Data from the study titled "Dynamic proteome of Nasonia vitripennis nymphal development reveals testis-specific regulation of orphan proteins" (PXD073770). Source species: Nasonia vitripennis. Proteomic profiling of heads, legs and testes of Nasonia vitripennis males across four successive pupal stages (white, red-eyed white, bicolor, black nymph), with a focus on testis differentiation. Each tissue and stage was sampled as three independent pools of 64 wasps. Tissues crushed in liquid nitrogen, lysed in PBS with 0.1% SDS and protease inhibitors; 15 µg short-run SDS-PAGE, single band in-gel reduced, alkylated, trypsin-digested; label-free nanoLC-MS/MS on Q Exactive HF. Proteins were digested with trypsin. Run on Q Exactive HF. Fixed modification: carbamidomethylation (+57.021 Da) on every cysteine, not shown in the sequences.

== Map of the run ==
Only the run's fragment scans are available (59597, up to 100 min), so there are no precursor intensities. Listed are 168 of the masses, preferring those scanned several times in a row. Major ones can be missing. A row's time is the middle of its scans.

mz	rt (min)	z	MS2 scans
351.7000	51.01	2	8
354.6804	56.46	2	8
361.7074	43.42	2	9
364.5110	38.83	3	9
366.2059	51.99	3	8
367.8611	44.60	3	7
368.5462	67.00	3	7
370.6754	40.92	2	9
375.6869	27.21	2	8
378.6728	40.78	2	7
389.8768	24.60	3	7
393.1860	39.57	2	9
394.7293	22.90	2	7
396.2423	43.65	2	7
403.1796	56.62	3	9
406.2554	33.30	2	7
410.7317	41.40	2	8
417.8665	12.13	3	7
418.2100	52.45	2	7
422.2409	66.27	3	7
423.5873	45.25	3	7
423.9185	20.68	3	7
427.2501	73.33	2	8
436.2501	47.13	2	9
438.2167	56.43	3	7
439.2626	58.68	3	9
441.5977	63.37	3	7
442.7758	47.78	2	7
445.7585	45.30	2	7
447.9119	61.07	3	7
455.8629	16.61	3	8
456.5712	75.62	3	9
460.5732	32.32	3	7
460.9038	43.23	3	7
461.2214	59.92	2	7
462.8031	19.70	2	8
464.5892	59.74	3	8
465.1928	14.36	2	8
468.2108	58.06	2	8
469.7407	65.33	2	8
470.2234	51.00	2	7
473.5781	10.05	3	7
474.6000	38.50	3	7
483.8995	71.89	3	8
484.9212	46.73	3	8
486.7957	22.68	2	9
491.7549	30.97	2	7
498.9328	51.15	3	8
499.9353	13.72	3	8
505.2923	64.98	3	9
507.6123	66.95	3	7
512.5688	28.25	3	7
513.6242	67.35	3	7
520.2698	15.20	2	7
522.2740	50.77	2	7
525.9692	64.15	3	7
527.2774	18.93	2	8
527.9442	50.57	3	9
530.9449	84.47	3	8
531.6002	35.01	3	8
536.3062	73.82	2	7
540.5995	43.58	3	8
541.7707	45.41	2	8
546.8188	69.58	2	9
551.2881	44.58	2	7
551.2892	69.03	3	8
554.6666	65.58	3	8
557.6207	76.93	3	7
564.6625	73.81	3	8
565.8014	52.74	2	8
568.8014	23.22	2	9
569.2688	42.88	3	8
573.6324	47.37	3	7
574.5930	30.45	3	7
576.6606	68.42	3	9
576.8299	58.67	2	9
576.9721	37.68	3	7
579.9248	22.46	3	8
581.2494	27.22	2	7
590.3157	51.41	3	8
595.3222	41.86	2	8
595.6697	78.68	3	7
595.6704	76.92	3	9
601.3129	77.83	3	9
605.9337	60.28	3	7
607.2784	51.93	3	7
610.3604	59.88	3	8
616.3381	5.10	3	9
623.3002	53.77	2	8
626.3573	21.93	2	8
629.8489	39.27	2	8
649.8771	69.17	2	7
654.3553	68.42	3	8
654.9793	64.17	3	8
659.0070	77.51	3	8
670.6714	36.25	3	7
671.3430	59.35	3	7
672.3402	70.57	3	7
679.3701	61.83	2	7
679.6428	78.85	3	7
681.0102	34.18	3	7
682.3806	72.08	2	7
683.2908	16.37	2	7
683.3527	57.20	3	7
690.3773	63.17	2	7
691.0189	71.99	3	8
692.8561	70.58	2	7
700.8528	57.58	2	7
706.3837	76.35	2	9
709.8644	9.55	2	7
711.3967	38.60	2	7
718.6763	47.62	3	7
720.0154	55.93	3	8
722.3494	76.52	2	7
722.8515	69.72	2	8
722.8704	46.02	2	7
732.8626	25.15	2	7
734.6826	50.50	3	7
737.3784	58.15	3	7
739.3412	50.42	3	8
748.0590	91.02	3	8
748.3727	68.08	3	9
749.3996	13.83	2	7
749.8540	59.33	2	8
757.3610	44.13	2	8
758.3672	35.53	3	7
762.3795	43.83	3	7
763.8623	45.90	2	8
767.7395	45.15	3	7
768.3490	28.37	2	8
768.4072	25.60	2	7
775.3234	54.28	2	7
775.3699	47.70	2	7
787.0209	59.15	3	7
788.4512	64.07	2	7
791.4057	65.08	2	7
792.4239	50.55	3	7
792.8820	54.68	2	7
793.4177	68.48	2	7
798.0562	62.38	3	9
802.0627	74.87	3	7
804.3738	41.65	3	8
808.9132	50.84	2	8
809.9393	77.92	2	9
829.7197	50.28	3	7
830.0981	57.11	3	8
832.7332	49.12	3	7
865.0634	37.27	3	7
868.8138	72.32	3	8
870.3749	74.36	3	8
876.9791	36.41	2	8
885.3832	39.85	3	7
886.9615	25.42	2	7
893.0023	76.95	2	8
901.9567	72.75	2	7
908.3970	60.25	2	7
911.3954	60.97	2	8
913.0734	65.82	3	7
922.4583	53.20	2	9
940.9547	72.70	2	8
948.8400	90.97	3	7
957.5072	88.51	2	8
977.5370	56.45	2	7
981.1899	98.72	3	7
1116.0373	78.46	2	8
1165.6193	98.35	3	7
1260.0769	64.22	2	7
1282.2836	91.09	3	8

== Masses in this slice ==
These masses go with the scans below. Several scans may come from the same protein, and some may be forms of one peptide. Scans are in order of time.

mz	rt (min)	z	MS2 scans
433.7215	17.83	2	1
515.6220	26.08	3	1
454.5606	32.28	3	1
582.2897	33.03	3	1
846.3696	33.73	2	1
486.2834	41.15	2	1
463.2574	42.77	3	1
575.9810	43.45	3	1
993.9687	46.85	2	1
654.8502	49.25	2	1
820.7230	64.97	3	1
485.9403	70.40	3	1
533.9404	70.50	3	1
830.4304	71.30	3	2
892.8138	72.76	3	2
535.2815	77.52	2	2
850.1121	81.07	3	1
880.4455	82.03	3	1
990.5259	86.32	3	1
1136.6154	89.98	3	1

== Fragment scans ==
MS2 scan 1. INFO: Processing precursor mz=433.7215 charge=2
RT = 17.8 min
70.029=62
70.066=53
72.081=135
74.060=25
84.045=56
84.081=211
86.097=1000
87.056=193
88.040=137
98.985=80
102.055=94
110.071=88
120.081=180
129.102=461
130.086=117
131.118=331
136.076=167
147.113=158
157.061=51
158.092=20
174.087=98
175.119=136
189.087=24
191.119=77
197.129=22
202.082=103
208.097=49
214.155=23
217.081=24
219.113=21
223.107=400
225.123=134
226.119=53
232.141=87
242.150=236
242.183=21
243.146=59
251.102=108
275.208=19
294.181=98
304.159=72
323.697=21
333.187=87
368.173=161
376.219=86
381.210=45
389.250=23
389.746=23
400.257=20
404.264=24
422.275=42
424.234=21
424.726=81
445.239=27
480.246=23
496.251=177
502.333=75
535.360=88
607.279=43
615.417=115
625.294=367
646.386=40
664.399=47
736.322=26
Fragment ions:
175.119 y(1) +R
232.141 y(2) +G
333.187 y(3) +T
496.251 y(4) +Y
625.294 y(5) +E
242.150 b(2) +LQ
158.092 y(1)-NH3
607.279 y(5)-H2O
736.322 y(6)-NH3
368.173 y(6)-H2O 2+
225.123 b(2)-NH3
214.155 a(2)
74.060 immonium T
84.045 immonium E-H2O
86.097 immonium L/I
102.055 immonium E
136.076 immonium Y
ID: LQEYTGR (almost certain)
Source protein: phosphoglucomutase (alpha-D-glucose-1,6-bisphosphate-dependent) (100124235, A0A7M7LMW8)

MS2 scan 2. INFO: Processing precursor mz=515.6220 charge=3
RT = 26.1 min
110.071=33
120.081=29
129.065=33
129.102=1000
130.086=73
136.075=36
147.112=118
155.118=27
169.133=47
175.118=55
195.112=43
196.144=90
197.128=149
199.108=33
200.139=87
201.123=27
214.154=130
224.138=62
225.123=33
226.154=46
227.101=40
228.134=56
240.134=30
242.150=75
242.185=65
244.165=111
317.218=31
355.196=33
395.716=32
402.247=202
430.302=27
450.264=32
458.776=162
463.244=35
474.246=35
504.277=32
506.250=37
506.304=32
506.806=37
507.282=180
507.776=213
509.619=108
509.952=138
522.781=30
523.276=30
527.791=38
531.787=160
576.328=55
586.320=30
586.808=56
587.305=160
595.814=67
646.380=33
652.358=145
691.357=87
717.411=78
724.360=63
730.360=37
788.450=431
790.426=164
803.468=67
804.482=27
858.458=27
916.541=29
Fragment ions:
147.112 y(1) +K
402.247 y(6) 2+
531.787 y(9) 2+ +GSD
595.814 y(10) 2+ +Q
652.358 y(11) 2+ +L
242.150 b(2) +QL
129.102 y(1)-H2O
130.086 y(1)-NH3
522.781 y(9)-H2O 2+
523.276 y(9)-NH3 2+
586.808 y(10)-H2O 2+
587.305 y(10)-NH3 2+
224.138 b(2)-H2O
225.123 b(2)-NH3
724.360 b(7)-H2O
691.357 b(12)-NH3 2+
214.154 a(2)
509.619 precursor-H2O 3+
120.081 immonium F
509.952 precursor-H2O 3+ iso1
ID: QLLQGSDKRPQFK (highly likely)
Source protein: phosphoglucomutase (alpha-D-glucose-1,6-bisphosphate-dependent) (100124235, A0A7M7LMW8)

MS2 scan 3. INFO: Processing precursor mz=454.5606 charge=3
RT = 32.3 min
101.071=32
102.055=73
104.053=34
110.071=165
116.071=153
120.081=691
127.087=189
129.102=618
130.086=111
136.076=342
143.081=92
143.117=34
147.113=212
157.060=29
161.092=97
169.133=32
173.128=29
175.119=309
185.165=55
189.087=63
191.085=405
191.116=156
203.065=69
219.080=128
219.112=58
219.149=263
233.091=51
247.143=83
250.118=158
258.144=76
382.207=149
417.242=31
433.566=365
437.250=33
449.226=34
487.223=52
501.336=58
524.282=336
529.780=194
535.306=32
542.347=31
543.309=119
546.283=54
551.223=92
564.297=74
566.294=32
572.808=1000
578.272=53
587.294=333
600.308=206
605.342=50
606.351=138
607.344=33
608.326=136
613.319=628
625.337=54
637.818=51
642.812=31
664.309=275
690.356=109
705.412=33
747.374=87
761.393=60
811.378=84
Fragment ions:
175.119 y(1) +R
417.242 y(3) +LE
546.283 y(4) +E
529.780 y(8) 2+
587.294 y(9) 2+ +D
637.818 y(10) 2+ +T
189.087 b(2) +ST
161.092 a(2)
102.055 immonium E
ID: STDNRLEELER (highly likely)
Source protein: Microtubule-actin cross-linking factor 1 (A0A7M7Q4I4)

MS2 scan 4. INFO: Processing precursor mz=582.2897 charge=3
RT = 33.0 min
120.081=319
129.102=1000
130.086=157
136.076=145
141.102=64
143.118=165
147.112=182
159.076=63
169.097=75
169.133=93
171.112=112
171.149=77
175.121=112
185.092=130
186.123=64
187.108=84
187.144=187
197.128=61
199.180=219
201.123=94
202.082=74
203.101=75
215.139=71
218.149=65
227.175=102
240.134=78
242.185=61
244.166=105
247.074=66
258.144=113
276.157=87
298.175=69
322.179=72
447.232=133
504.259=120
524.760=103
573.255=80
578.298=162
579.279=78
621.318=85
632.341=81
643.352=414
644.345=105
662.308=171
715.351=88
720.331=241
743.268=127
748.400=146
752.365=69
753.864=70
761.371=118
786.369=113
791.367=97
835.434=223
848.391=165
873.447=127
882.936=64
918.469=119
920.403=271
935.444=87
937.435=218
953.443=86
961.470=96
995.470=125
Fragment ions:
175.121 y(1) +R
447.232 y(4) +SAN
643.352 y(6) +PV
322.179 y(6) 2+
187.108 b(2) +SV
258.144 b(3) +A
752.365 b(9)
953.443 b(12) +GSG
169.097 b(2)-H2O
240.134 b(3)-H2O
935.444 b(12)-H2O
202.082 int SGG
120.081 immonium F
ID: SVAHSGGGVGSGFPVSANR via the M+2 peak (highly likely)
Source protein: Protein kinase domain-containing protein (100123698, A0A7M7GC83)

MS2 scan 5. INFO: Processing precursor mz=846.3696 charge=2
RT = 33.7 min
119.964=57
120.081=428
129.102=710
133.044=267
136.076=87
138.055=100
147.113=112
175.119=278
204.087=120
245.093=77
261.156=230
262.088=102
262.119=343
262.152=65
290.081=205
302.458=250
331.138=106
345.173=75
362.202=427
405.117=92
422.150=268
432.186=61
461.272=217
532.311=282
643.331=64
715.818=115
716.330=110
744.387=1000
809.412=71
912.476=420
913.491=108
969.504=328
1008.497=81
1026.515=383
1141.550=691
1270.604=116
Fragment ions:
147.113 y(1) +K
261.156 y(2) +N
362.202 y(3) +T
461.272 y(4) +V
532.311 y(5) +A
744.387 y(7) +PD
912.476 y(9) +PA
969.504 y(10) +G
1026.515 y(11) +G
1141.550 y(12) +N(deam)
1270.604 y(13) +E
715.818 y(14) 2+ +C
262.119 b(2) +FN
422.150 b(3) +C
129.102 y(1)-H2O
345.173 y(3)-NH3
1008.497 y(11)-H2O
245.093 b(2)-NH3
405.117 b(3)-NH3
262.088 int CE-CO
290.081 int CE
120.081 immonium F
133.044 immonium C(cam)
ID: FNCEN(deam)GGPAPDAVTNK (almost certain)
Source protein: phosphoglucomutase (alpha-D-glucose-1,6-bisphosphate-dependent) (100124235, A0A7M7LMW8)

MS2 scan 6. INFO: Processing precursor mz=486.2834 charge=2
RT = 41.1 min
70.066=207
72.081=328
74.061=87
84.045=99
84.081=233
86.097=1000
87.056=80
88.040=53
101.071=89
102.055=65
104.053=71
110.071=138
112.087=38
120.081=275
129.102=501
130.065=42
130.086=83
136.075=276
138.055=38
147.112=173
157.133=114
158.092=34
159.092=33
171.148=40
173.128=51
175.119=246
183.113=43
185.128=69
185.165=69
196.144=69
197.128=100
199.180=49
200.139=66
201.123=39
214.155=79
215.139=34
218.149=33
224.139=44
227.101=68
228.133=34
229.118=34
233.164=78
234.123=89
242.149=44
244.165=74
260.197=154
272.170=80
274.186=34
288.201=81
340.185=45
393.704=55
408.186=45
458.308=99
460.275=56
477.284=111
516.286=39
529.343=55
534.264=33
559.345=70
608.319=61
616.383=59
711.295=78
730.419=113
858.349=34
Fragment ions:
175.119 y(1) +R
288.201 y(2) +L
458.308 y(4) +GL
529.343 y(5) +A
616.383 y(6) +S
730.419 y(7) +N
242.149 b(2) +QL
158.092 y(1)-NH3
224.139 b(2)-H2O
101.071 a(1)
214.155 a(2)
477.284 precursor-H2O 2+
84.045 immonium Q-NH3
86.097 immonium L/I
87.056 immonium N
112.087 immonium R-NH3
ID: QLNSAGLLR (almost certain)
Source protein: Protein kinase domain-containing protein (100123698, A0A7M7GC83)

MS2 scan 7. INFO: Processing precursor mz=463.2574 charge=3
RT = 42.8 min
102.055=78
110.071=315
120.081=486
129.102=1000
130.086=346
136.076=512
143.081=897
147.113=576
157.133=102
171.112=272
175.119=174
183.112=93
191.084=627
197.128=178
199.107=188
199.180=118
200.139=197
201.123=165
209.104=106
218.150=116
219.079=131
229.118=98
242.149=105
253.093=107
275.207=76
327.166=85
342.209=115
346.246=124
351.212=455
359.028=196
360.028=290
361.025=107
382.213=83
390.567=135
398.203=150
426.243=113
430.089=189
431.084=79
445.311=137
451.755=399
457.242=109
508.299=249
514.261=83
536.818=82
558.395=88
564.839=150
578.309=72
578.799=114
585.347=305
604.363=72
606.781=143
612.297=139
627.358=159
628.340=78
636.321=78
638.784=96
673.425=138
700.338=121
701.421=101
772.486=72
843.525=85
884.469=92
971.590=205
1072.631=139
Fragment ions:
147.113 y(1) +K
275.207 y(2) +K
346.246 y(3) +A
445.311 y(4) +V
558.395 y(5) +L
673.425 y(6) +D
772.486 y(7) +V
843.525 y(8) +A
971.590 y(10) +GA
1072.631 y(11) +T
536.818 y(11) 2+
585.347 y(12) 2+ +P
390.567 y(12) 3+
219.079 b(2) +SM
129.102 y(1)-H2O
130.086 y(1)-NH3
191.084 a(2)
242.149 int AAV
327.166 int PTGA
398.203 int PTGAA
ID: SMPTGAAVDLVAKK (almost certain)
Source protein: phosphoglucomutase (alpha-D-glucose-1,6-bisphosphate-dependent) (100124235, A0A7M7LMW8)

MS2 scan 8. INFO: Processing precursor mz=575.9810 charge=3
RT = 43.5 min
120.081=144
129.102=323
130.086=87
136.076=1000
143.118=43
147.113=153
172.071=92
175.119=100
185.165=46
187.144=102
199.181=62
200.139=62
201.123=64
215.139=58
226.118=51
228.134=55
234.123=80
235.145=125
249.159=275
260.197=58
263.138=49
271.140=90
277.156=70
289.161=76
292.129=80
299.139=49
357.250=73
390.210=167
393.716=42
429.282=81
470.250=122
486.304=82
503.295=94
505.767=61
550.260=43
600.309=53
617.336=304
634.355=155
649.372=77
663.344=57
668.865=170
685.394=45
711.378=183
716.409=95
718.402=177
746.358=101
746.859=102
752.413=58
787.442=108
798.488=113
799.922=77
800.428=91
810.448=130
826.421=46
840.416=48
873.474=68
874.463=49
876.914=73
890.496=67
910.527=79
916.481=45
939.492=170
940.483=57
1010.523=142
Fragment ions:
175.119 y(1) +R
289.161 y(3) +GG
390.210 y(4) +T
503.295 y(5) +L
617.336 y(6) +N
716.409 y(7) +V
787.442 y(8) +A
916.481 y(9) +E
201.123 b(2) +VT
711.378 b(7)
810.448 b(8) +V
939.492 b(9) +E
470.250 b(9) 2+
1010.523 b(10) +A
505.767 b(10) 2+
668.865 b(13) 2+ +VNL
600.309 y(6)-NH3
ID: VTDRAPAVEAVNLTGGR (almost certain)
Source protein: Microtubule-actin cross-linking factor 1 (A0A7M7Q4I4)

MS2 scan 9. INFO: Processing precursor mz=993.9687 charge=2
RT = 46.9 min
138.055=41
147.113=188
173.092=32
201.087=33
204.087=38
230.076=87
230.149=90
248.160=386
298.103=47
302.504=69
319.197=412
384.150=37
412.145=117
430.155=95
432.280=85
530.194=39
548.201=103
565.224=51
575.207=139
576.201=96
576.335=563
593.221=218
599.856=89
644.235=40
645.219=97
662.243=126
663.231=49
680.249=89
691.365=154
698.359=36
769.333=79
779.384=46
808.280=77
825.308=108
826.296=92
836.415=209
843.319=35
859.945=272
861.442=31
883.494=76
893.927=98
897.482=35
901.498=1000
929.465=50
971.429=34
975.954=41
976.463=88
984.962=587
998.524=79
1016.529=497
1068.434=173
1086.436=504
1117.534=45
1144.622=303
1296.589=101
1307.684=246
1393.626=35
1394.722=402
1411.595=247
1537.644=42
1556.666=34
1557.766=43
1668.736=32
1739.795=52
Fragment ions:
147.113 y(1) +K
248.160 y(2) +T
319.197 y(3) +A
432.280 y(4) +I
576.335 y(6) +GS
691.365 y(7) +D
901.498 y(9) +PI
1016.529 y(10) +D
1144.622 y(11) +K
1307.684 y(12) +Y
1394.722 y(13) +S
1557.766 y(14) +Y
779.384 y(14) 2+
836.415 y(15) 2+ +N
893.927 y(16) 2+ +D
929.465 y(17) 2+ +A
201.087 b(2) +EA
430.155 b(4) +DN
593.221 b(5) +Y
680.249 b(6) +S
843.319 b(7) +Y
971.429 b(8) +K
1086.436 b(9) +D
1296.589 b(11) +PI
1411.595 b(12) +D
1668.736 b(15) +GSI
1739.795 b(16) +A
230.149 y(2)-H2O
883.494 y(9)-H2O
998.524 y(10)-H2O
298.103 b(3)-H2O
412.145 b(4)-H2O
575.207 b(5)-H2O
576.201 b(5)-NH3
662.243 b(6)-H2O
663.231 b(6)-NH3
825.308 b(7)-H2O
826.296 b(7)-NH3
1068.434 b(9)-H2O
1537.644 b(14)-H2O
769.333 b(14)-H2O 2+
173.092 a(2)
565.224 a(5)
984.962 precursor-H2O 2+
230.076 int DN
ID: EADNYSYKDPIDGSIATK (almost certain)
Source protein: phosphoglucomutase (alpha-D-glucose-1,6-bisphosphate-dependent) (100124235, A0A7M7LMW8)

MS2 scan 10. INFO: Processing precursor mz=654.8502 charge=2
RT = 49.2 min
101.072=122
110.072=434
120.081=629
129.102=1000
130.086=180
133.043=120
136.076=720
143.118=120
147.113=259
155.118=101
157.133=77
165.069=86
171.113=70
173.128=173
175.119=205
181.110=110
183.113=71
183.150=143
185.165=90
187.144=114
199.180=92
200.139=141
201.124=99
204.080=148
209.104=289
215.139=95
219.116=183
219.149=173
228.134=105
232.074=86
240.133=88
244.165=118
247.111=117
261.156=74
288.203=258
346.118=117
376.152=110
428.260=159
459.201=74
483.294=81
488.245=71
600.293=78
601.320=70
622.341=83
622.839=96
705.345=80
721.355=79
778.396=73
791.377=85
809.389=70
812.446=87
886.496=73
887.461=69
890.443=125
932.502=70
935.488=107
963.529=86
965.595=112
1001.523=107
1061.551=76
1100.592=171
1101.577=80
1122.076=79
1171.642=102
Fragment ions:
175.119 y(1) +R
288.203 y(2) +I
886.496 y(7)
1001.523 y(8) +D
1100.592 y(9) +V
1171.642 y(10) +A
209.104 b(2) +HA
181.110 a(2)
101.072 immonium Q
110.072 immonium H
ID: HAVDLLEQDIR (almost certain)
Source protein: Microtubule-actin cross-linking factor 1 (A0A7M7Q4I4)

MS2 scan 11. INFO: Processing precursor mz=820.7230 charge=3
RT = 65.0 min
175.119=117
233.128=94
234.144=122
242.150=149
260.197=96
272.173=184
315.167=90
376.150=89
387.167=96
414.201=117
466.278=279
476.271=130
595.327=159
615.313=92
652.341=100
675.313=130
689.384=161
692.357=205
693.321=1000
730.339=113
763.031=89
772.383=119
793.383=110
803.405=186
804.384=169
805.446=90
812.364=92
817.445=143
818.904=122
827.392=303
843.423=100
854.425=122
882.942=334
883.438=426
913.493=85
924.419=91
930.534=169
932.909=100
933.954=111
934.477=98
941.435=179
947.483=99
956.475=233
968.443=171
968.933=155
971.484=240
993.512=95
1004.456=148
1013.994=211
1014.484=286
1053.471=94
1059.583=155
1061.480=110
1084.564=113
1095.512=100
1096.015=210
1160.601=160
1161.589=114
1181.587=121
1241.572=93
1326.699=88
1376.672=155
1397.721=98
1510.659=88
Fragment ions:
652.341 y(12) 2+
818.904 y(15) 2+ +AFD
854.425 y(16) 2+ +A
882.942 y(17) 2+ +G
956.475 y(18) 2+ +F
1013.994 y(19) 2+ +D
1095.512 y(20) 2+ +Y
763.031 y(21) 3+ +P
615.313 y(11)-NH3 2+
947.483 y(18)-H2O 2+
883.438 y(17) 2+ iso1
1096.015 y(20) 2+ iso1
ID: NGPYDFGAAFDGDGDRNMIIGKK via the M+2 peak (more likely than not); N(deam)GPYDFGAAFDGDGDRNMIIGKK via the M+1 peak (less likely)
Source protein: phosphoglucomutase (alpha-D-glucose-1,6-bisphosphate-dependent) (100124235, A0A7M7LMW8)

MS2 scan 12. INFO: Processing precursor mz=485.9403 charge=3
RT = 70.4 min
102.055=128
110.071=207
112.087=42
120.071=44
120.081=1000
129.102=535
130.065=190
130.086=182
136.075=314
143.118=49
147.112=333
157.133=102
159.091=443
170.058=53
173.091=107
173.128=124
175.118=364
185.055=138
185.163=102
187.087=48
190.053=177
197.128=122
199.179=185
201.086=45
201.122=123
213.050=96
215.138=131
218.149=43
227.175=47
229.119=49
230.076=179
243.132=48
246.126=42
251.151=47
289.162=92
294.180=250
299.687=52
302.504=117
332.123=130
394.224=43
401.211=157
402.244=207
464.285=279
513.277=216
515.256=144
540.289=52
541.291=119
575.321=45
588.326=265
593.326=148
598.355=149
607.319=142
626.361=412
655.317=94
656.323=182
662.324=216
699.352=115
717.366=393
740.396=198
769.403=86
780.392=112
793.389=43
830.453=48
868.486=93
Fragment ions:
175.118 y(1) +R
289.162 y(2) +N
402.244 y(3) +L
588.326 y(4) +W
717.366 y(5) +E
830.453 y(6) +I
513.277 b(4)
626.361 b(5) +L
868.486 b(7) +IE
699.352 y(5)-H2O
575.321 b(9)-H2O 2+
102.055 immonium E
112.087 immonium R-NH3
159.091 immonium W
ID: LRDQLIEWLNR (almost certain)
Source protein: Microtubule-actin cross-linking factor 1 (A0A7M7Q4I4)

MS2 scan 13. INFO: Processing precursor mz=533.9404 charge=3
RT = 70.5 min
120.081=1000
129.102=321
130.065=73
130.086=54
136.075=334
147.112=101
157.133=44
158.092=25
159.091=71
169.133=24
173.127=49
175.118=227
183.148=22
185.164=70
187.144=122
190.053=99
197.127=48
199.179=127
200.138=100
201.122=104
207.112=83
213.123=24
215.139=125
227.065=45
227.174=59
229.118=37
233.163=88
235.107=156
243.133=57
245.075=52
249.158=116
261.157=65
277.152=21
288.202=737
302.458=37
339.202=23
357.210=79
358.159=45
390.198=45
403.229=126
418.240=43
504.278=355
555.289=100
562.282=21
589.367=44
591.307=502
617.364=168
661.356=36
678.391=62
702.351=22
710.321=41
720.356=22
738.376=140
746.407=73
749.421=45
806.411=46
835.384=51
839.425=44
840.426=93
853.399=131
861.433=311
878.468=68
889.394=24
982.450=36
Fragment ions:
175.118 y(1) +R
288.202 y(2) +I
403.229 y(3) +D
591.307 y(5) +ST
738.376 y(6) +F
853.399 y(7) +D
982.450 y(8) +E
357.210 b(3) +KVE
504.278 b(4) +F
617.364 b(5) +L
746.407 b(6) +E
861.433 b(7) +D
158.092 y(1)-NH3
835.384 y(7)-H2O
339.202 b(3)-H2O
589.367 a(5)
201.122 int VE-CO
207.112 int FS-CO
215.139 int LE-CO
227.065 int ED-H2O
229.118 int VE
233.163 int FL-CO
235.107 int FS
243.133 int LE
245.075 int ED
261.157 int FL
358.159 int LED
390.198 int EFL
120.081 immonium F
ID: KVEFLEDFSTDIR via the M+1 peak (highly likely)
Source protein: Pre-mRNA-processing factor 39 (A0A7M7J4K8)

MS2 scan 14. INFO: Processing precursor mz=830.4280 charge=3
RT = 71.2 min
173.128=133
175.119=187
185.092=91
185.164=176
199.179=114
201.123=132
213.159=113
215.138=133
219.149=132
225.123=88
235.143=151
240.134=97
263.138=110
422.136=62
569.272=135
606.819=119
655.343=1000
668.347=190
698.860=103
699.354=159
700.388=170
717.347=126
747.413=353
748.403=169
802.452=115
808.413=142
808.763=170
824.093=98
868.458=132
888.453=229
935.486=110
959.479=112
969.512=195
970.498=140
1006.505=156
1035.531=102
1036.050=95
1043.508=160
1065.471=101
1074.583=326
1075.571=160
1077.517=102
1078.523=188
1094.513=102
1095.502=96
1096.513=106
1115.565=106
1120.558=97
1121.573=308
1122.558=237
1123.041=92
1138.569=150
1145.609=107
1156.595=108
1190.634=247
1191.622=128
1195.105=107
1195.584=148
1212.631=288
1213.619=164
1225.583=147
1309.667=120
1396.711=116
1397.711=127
Fragment ions:
175.119 y(1) +R
569.272 y(4) +EQH
668.347 y(5) +V
868.458 y(7) +SL
969.512 y(8) +T
1138.569 y(21) 2+
1195.105 y(22) 2+ +L
213.159 b(2) +VL
959.479 b(10)-NH3
185.164 a(2)
824.093 precursor-H2O 3+
ID: VLSNTGPLHGDLDTVTSLVEQHR via the M+1 peak (highly likely); VLSN(deam)TGPLHGDLDTVTSLVEQHR (less likely)
Source protein: Microtubule-actin cross-linking factor 1 (A0A7M7Q4I4)

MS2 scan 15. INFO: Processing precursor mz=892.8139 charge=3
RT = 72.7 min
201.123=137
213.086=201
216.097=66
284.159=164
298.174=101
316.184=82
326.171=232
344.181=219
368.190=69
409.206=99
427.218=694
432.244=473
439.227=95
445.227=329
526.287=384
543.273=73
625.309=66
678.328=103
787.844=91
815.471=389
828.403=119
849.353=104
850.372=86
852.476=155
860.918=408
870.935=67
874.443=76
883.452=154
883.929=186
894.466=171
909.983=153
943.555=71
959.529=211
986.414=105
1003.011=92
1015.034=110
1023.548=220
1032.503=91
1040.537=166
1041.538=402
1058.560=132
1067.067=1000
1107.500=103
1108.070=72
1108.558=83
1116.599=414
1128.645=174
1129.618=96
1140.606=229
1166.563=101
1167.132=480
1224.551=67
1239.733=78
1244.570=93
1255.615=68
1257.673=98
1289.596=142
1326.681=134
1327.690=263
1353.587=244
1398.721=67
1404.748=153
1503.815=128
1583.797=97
Fragment ions:
815.471 y(8)
943.555 y(9) +K
1128.645 y(11) +GQ
1257.673 y(12) +E
1404.748 y(13) +F
1503.815 y(14) +V
852.476 y(16) 2+ +TV
909.983 y(17) 2+ +D
959.529 y(18) 2+ +V
1023.548 y(19) 2+ +Q
1067.067 y(20) 2+ +S
1116.599 y(21) 2+ +V
1167.132 y(22) 2+ +T
344.181 b(3) +(ac)-TSL
445.227 b(4) +T
1015.034 y(19)-NH3 2+
1058.560 y(20)-NH3 2+
1108.070 y(21)-NH3 2+
213.086 b(2)-H2O
326.171 b(3)-H2O
427.218 b(4)-H2O
526.287 b(5)-H2O
316.184 a(3)
201.123 int SL
216.097 int SQ
ID: (ac)-TSLTVSQVDTVVFEGQKPGTSGLRK (almost certain)
Source protein: phosphoglucomutase (alpha-D-glucose-1,6-bisphosphate-dependent) (100124235, A0A7M7LMW8)

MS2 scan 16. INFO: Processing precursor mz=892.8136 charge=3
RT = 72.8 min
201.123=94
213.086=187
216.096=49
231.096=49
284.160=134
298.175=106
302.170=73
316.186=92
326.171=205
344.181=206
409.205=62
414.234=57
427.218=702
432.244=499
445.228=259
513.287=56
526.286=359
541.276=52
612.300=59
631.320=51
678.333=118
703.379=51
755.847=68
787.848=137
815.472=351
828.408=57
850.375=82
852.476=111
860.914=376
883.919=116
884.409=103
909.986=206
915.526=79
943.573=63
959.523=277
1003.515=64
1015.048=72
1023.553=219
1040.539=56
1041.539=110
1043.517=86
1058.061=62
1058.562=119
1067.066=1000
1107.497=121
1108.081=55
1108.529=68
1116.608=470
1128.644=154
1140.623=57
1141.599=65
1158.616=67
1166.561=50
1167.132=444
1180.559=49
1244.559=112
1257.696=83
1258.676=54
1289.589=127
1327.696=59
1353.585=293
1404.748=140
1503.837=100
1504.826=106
The same precursor as scan 15 and at about the same time. The peaks in common include scan 15's y(14), y(16) 2+, y(17) 2+, y(18) 2+, y(19) 2+, y(20) 2+, y(21) 2+ and y(22) 2+.
Fragment ions:
815.472 y(8)
943.573 y(9) +K
1128.644 y(11) +GQ
1257.696 y(12) +E
1404.748 y(13) +F
1503.837 y(14) +V
852.476 y(16) 2+ +TV
909.986 y(17) 2+ +D
959.523 y(18) 2+ +V
1023.553 y(19) 2+ +Q
1067.066 y(20) 2+ +S
1116.608 y(21) 2+ +V
1167.132 y(22) 2+ +T
231.096 b(2) +(ac)-TS
344.181 b(3) +L
445.228 b(4) +T
631.320 b(6) +VS
1015.048 y(19)-NH3 2+
1058.061 y(20)-H2O 2+
1058.562 y(20)-NH3 2+
1108.081 y(21)-NH3 2+
1158.616 y(22)-NH3 2+
1258.676 y(24)-NH3 2+
213.086 b(2)-H2O
326.171 b(3)-H2O
427.218 b(4)-H2O
526.286 b(5)-H2O
316.186 a(3)
201.123 int SL
216.096 int SQ
284.160 int SLT-H2O
302.170 int SLT
414.234 int VSQV
ID: (ac)-TSLTVSQVDTVVFEGQKPGTSGLRK (almost certain)
Source protein: phosphoglucomutase (alpha-D-glucose-1,6-bisphosphate-dependent) (100124235, A0A7M7LMW8)

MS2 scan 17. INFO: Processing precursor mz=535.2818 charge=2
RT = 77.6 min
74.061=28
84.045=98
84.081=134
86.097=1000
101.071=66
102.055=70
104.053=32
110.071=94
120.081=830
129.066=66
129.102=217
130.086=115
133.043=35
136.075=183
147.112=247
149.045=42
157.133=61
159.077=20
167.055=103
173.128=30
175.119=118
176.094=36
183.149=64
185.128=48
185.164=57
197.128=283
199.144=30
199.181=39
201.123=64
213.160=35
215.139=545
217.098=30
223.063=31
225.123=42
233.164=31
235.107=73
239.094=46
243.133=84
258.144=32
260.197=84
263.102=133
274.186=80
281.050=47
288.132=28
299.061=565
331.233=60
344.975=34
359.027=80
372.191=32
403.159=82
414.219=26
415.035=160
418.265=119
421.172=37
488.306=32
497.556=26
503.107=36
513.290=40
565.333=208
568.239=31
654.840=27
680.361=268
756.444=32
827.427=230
Fragment ions:
147.112 y(1) +K
260.197 y(2) +I
331.233 y(3) +A
418.265 y(4) +S
565.333 y(5) +F
680.361 y(6) +D
827.427 y(7) +F
414.219 y(7) 2+
243.133 b(2) +EI
129.102 y(1)-H2O
130.086 y(1)-NH3
201.123 y(4)-NH3 2+
225.123 b(2)-H2O
372.191 b(3)-H2O
102.055 a(1)
215.139 a(2)
157.133 int AI-CO
159.077 int SA
185.128 int AI
217.098 int FS-H2O
235.107 int FS
263.102 int FD
421.172 int DFSA
84.045 immonium E-H2O
84.081 immonium K-NH3
86.097 immonium L/I
120.081 immonium F
ID: EIFDFSAIK (almost certain)
Source protein: phosphoglucomutase (alpha-D-glucose-1,6-bisphosphate-dependent) (100124235, A0A7M7LMW8)

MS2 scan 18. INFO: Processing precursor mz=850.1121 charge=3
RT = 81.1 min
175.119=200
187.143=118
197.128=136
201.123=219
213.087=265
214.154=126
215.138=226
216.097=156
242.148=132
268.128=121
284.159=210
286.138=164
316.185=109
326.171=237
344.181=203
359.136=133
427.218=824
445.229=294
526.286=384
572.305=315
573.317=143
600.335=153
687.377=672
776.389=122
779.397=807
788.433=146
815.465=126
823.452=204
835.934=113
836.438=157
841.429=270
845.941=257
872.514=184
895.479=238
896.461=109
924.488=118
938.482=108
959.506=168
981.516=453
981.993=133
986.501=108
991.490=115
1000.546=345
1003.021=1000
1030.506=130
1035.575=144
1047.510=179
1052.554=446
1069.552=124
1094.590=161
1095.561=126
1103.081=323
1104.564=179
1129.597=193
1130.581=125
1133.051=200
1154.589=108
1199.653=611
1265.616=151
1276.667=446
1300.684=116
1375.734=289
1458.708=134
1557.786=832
Compared with scan 16, the neutral mass is about 128.10 Da lighter. Recurring here: scan 16's b(3) and b(4). Shifted by that mass: scan 16's y(8) to 687.377 (y(7) here), y(9) to 815.465 (y(8) here), y(11) to 1000.546 (y(10) here), y(12) to 1129.597 (y(11) here), y(13) to 1276.667 (y(12) here).
Fragment ions:
175.119 y(1) +R
687.377 y(7)
815.465 y(8) +K
1000.546 y(10) +GQ
1129.597 y(11) +E
1276.667 y(12) +F
1375.734 y(13) +V
788.433 y(15) 2+ +TV
845.941 y(16) 2+ +D
895.479 y(17) 2+ +V
959.506 y(18) 2+ +Q
1003.021 y(19) 2+ +S
1052.554 y(20) 2+ +V
1103.081 y(21) 2+ +T
344.181 b(3) +(ac)-TSL
445.229 b(4) +T
213.087 b(2)-H2O
326.171 b(3)-H2O
427.218 b(4)-H2O
526.286 b(5)-H2O
841.429 b(8)-NH3
316.185 a(3)
187.143 int LT-CO
197.128 int LT-H2O
201.123 int SL
215.138 int LT
216.097 int SQ
ID: (ac)-TSLTVSQVDTVVFEGQKPGTSGLR (almost certain)
Source protein: phosphoglucomutase (alpha-D-glucose-1,6-bisphosphate-dependent) (100124235, A0A7M7LMW8)

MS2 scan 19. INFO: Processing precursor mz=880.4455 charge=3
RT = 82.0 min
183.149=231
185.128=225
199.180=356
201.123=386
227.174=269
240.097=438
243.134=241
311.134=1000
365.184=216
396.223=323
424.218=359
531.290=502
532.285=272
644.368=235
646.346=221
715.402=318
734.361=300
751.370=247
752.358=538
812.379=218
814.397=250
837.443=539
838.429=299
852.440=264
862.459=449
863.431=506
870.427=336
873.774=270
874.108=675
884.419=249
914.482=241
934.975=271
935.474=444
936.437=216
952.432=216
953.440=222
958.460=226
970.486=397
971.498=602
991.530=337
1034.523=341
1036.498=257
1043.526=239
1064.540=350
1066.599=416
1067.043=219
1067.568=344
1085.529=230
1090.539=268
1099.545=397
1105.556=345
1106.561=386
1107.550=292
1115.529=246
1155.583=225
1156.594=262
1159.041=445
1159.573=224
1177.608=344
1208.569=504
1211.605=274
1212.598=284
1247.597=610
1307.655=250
Fragment ions:
1064.540 y(9)
1211.605 y(10) +F
814.397 y(14) 2+
934.975 y(16) 2+ +LQ
970.486 y(17) 2+ +A
1034.523 y(18) 2+ +Q
1155.583 y(20) 2+ +LE
1307.655 y(11)-NH3
1090.539 y(19)-NH3 2+
240.097 b(2)-NH3
311.134 b(3)-NH3
424.218 b(4)-NH3
751.370 b(7)-H2O
752.358 b(7)-NH3
1208.569 b(11)-H2O
873.774 precursor-H2O 3+
874.108 precursor-NH3 3+
935.474 y(16) 2+ iso1
1212.598 y(10) iso1
ID: QQALEQALQESSLFSDKLEGM(ox)LR via the M+2 peak (highly likely)
Source protein: Microtubule-actin cross-linking factor 1 (A0A7M7Q4I4)

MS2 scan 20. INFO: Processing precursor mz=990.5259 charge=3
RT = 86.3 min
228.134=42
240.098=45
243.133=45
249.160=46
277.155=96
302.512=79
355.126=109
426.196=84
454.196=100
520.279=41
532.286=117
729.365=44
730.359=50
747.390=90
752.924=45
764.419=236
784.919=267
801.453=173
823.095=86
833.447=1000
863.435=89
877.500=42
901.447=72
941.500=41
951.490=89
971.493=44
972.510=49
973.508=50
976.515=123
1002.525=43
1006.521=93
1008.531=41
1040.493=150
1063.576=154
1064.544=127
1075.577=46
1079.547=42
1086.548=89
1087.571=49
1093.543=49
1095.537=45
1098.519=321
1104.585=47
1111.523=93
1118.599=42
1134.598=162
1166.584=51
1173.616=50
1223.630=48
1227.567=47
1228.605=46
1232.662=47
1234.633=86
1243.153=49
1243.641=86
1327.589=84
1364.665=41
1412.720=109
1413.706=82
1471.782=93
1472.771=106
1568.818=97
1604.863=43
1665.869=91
Fragment ions:
877.500 y(7)
1079.547 y(9) +SD
1412.720 y(12) +YGI
1006.521 y(18) 2+
801.453 b(7)
747.390 y(13)-H2O 2+
ID: VPYNLLTGVLDGNTVYGISDEFANKLR via the M+1 peak (about even)
Source protein: Chorion peroxidase (A0A7M7QHG0), if the peptide is right

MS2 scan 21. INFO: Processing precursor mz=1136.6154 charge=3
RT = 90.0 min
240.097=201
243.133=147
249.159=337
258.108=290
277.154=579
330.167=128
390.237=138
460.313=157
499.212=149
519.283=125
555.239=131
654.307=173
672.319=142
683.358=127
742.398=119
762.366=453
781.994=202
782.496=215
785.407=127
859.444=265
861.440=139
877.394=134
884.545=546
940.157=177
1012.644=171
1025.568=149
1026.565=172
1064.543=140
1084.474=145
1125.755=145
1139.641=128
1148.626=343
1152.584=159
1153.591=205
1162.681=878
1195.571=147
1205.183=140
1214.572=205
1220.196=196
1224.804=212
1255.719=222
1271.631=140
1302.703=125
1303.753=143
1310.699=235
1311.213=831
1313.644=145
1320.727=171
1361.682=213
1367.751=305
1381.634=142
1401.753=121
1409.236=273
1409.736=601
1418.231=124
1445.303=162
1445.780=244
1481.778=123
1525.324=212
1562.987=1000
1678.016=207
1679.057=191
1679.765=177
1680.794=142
Fragment ions:
460.313 y(4)
884.545 y(8)
1012.644 y(9) +K
1224.804 y(11) +VL
1562.987 y(14) +PQI
781.994 y(14) 2+
1678.016 y(15) +D
1162.681 y(21) 2+
1220.196 y(22) 2+ +D
1255.719 y(23) 2+ +A
1401.753 y(25) 2+ +YE
1445.303 y(26) 2+ +S
277.154 b(2) +LY
390.237 b(3) +I
519.283 b(4) +E
1084.474 b(9)
1311.213 y(24)-H2O 2+
249.159 a(2)
243.133 int IE
330.167 int IES
782.496 y(14) 2+ iso1
ID: LYIESYEADPSTFTLDPQIVLKPLVDISLK (highly likely)
Source protein: phosphoglucomutase (alpha-D-glucose-1,6-bisphosphate-dependent) (100124235, A0A7M7LMW8)

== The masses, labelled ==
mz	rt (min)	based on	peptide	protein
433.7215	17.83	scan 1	LQEYTGR	phosphoglucomutase (alpha-D-glucose-1,6-bisphosphate-dependent) (A0A7M7LMW8)
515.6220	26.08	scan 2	QLLQGSDKRPQFK	phosphoglucomutase (alpha-D-glucose-1,6-bisphosphate-dependent) (A0A7M7LMW8)
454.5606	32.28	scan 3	STDNRLEELER	Microtubule-actin cross-linking factor 1 (A0A7M7Q4I4)
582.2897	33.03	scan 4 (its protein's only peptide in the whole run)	SVAHSGGGVGSGFPVSANR via the M+2 peak	Protein kinase domain-containing protein (A0A7M7GC83) (rests on one peptide)
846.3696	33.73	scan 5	FNCEN(deam)GGPAPDAVTNK	phosphoglucomutase (alpha-D-glucose-1,6-bisphosphate-dependent) (A0A7M7LMW8)
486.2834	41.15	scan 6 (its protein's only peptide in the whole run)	QLNSAGLLR	Protein kinase domain-containing protein (A0A7M7GC83) (rests on one peptide)
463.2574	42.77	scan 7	SMPTGAAVDLVAKK	phosphoglucomutase (alpha-D-glucose-1,6-bisphosphate-dependent) (A0A7M7LMW8)
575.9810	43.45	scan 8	VTDRAPAVEAVNLTGGR	Microtubule-actin cross-linking factor 1 (A0A7M7Q4I4)
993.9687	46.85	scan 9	EADNYSYKDPIDGSIATK	phosphoglucomutase (alpha-D-glucose-1,6-bisphosphate-dependent) (A0A7M7LMW8)
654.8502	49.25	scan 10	HAVDLLEQDIR	Microtubule-actin cross-linking factor 1 (A0A7M7Q4I4)
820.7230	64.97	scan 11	NGPYDFGAAFDGDGDRNMIIGKK via the M+2 peak (uncertain)	phosphoglucomutase (alpha-D-glucose-1,6-bisphosphate-dependent) (A0A7M7LMW8)
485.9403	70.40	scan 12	LRDQLIEWLNR	Microtubule-actin cross-linking factor 1 (A0A7M7Q4I4)
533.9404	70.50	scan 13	KVEFLEDFSTDIR via the M+1 peak	Pre-mRNA-processing factor 39 (A0A7M7J4K8)
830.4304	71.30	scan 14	VLSNTGPLHGDLDTVTSLVEQHR via the M+1 peak	Microtubule-actin cross-linking factor 1 (A0A7M7Q4I4)
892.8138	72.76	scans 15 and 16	(ac)-TSLTVSQVDTVVFEGQKPGTSGLRK	phosphoglucomutase (alpha-D-glucose-1,6-bisphosphate-dependent) (A0A7M7LMW8)
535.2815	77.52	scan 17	EIFDFSAIK	phosphoglucomutase (alpha-D-glucose-1,6-bisphosphate-dependent) (A0A7M7LMW8)
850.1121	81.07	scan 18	(ac)-TSLTVSQVDTVVFEGQKPGTSGLR	phosphoglucomutase (alpha-D-glucose-1,6-bisphosphate-dependent) (A0A7M7LMW8)
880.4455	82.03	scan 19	QQALEQALQESSLFSDKLEGM(ox)LR via the M+2 peak	Microtubule-actin cross-linking factor 1 (A0A7M7Q4I4)
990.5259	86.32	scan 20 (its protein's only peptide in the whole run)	VPYNLLTGVLDGNTVYGISDEFANKLR via the M+1 peak (uncertain)	Chorion peroxidase (A0A7M7QHG0), if the peptide is right (rests on one peptide)
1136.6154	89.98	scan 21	LYIESYEADPSTFTLDPQIVLKPLVDISLK	phosphoglucomutase (alpha-D-glucose-1,6-bisphosphate-dependent) (A0A7M7LMW8)

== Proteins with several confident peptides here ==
- Scans 1, 2, 5, 7, 9, 11, 15, 16, 17, 18 and 21: 10 peptides of phosphoglucomutase (alpha-D-glucose-1,6-bisphosphate-dependent) (100124235, A0A7M7LMW8). These scans cover residues 2-26, 131-146, 199-220, 279-301, 335-348, 471-488, 517-546 and 550-556 of its 563 residues.
- Scans 3, 8, 10, 12, 14 and 19: 6 peptides of Microtubule-actin cross-linking factor 1 (A0A7M7Q4I4). These scans cover residues 404-414, 433-443, 1240-1256, 4878-4888, 6546-6568 and 7348-7370 of its 8240 residues.
- Scans 4 and 6: 2 peptides of Protein kinase domain-containing protein (100123698, A0A7M7GC83). These scans cover residues 378-396 and 678-686 of its 772 residues.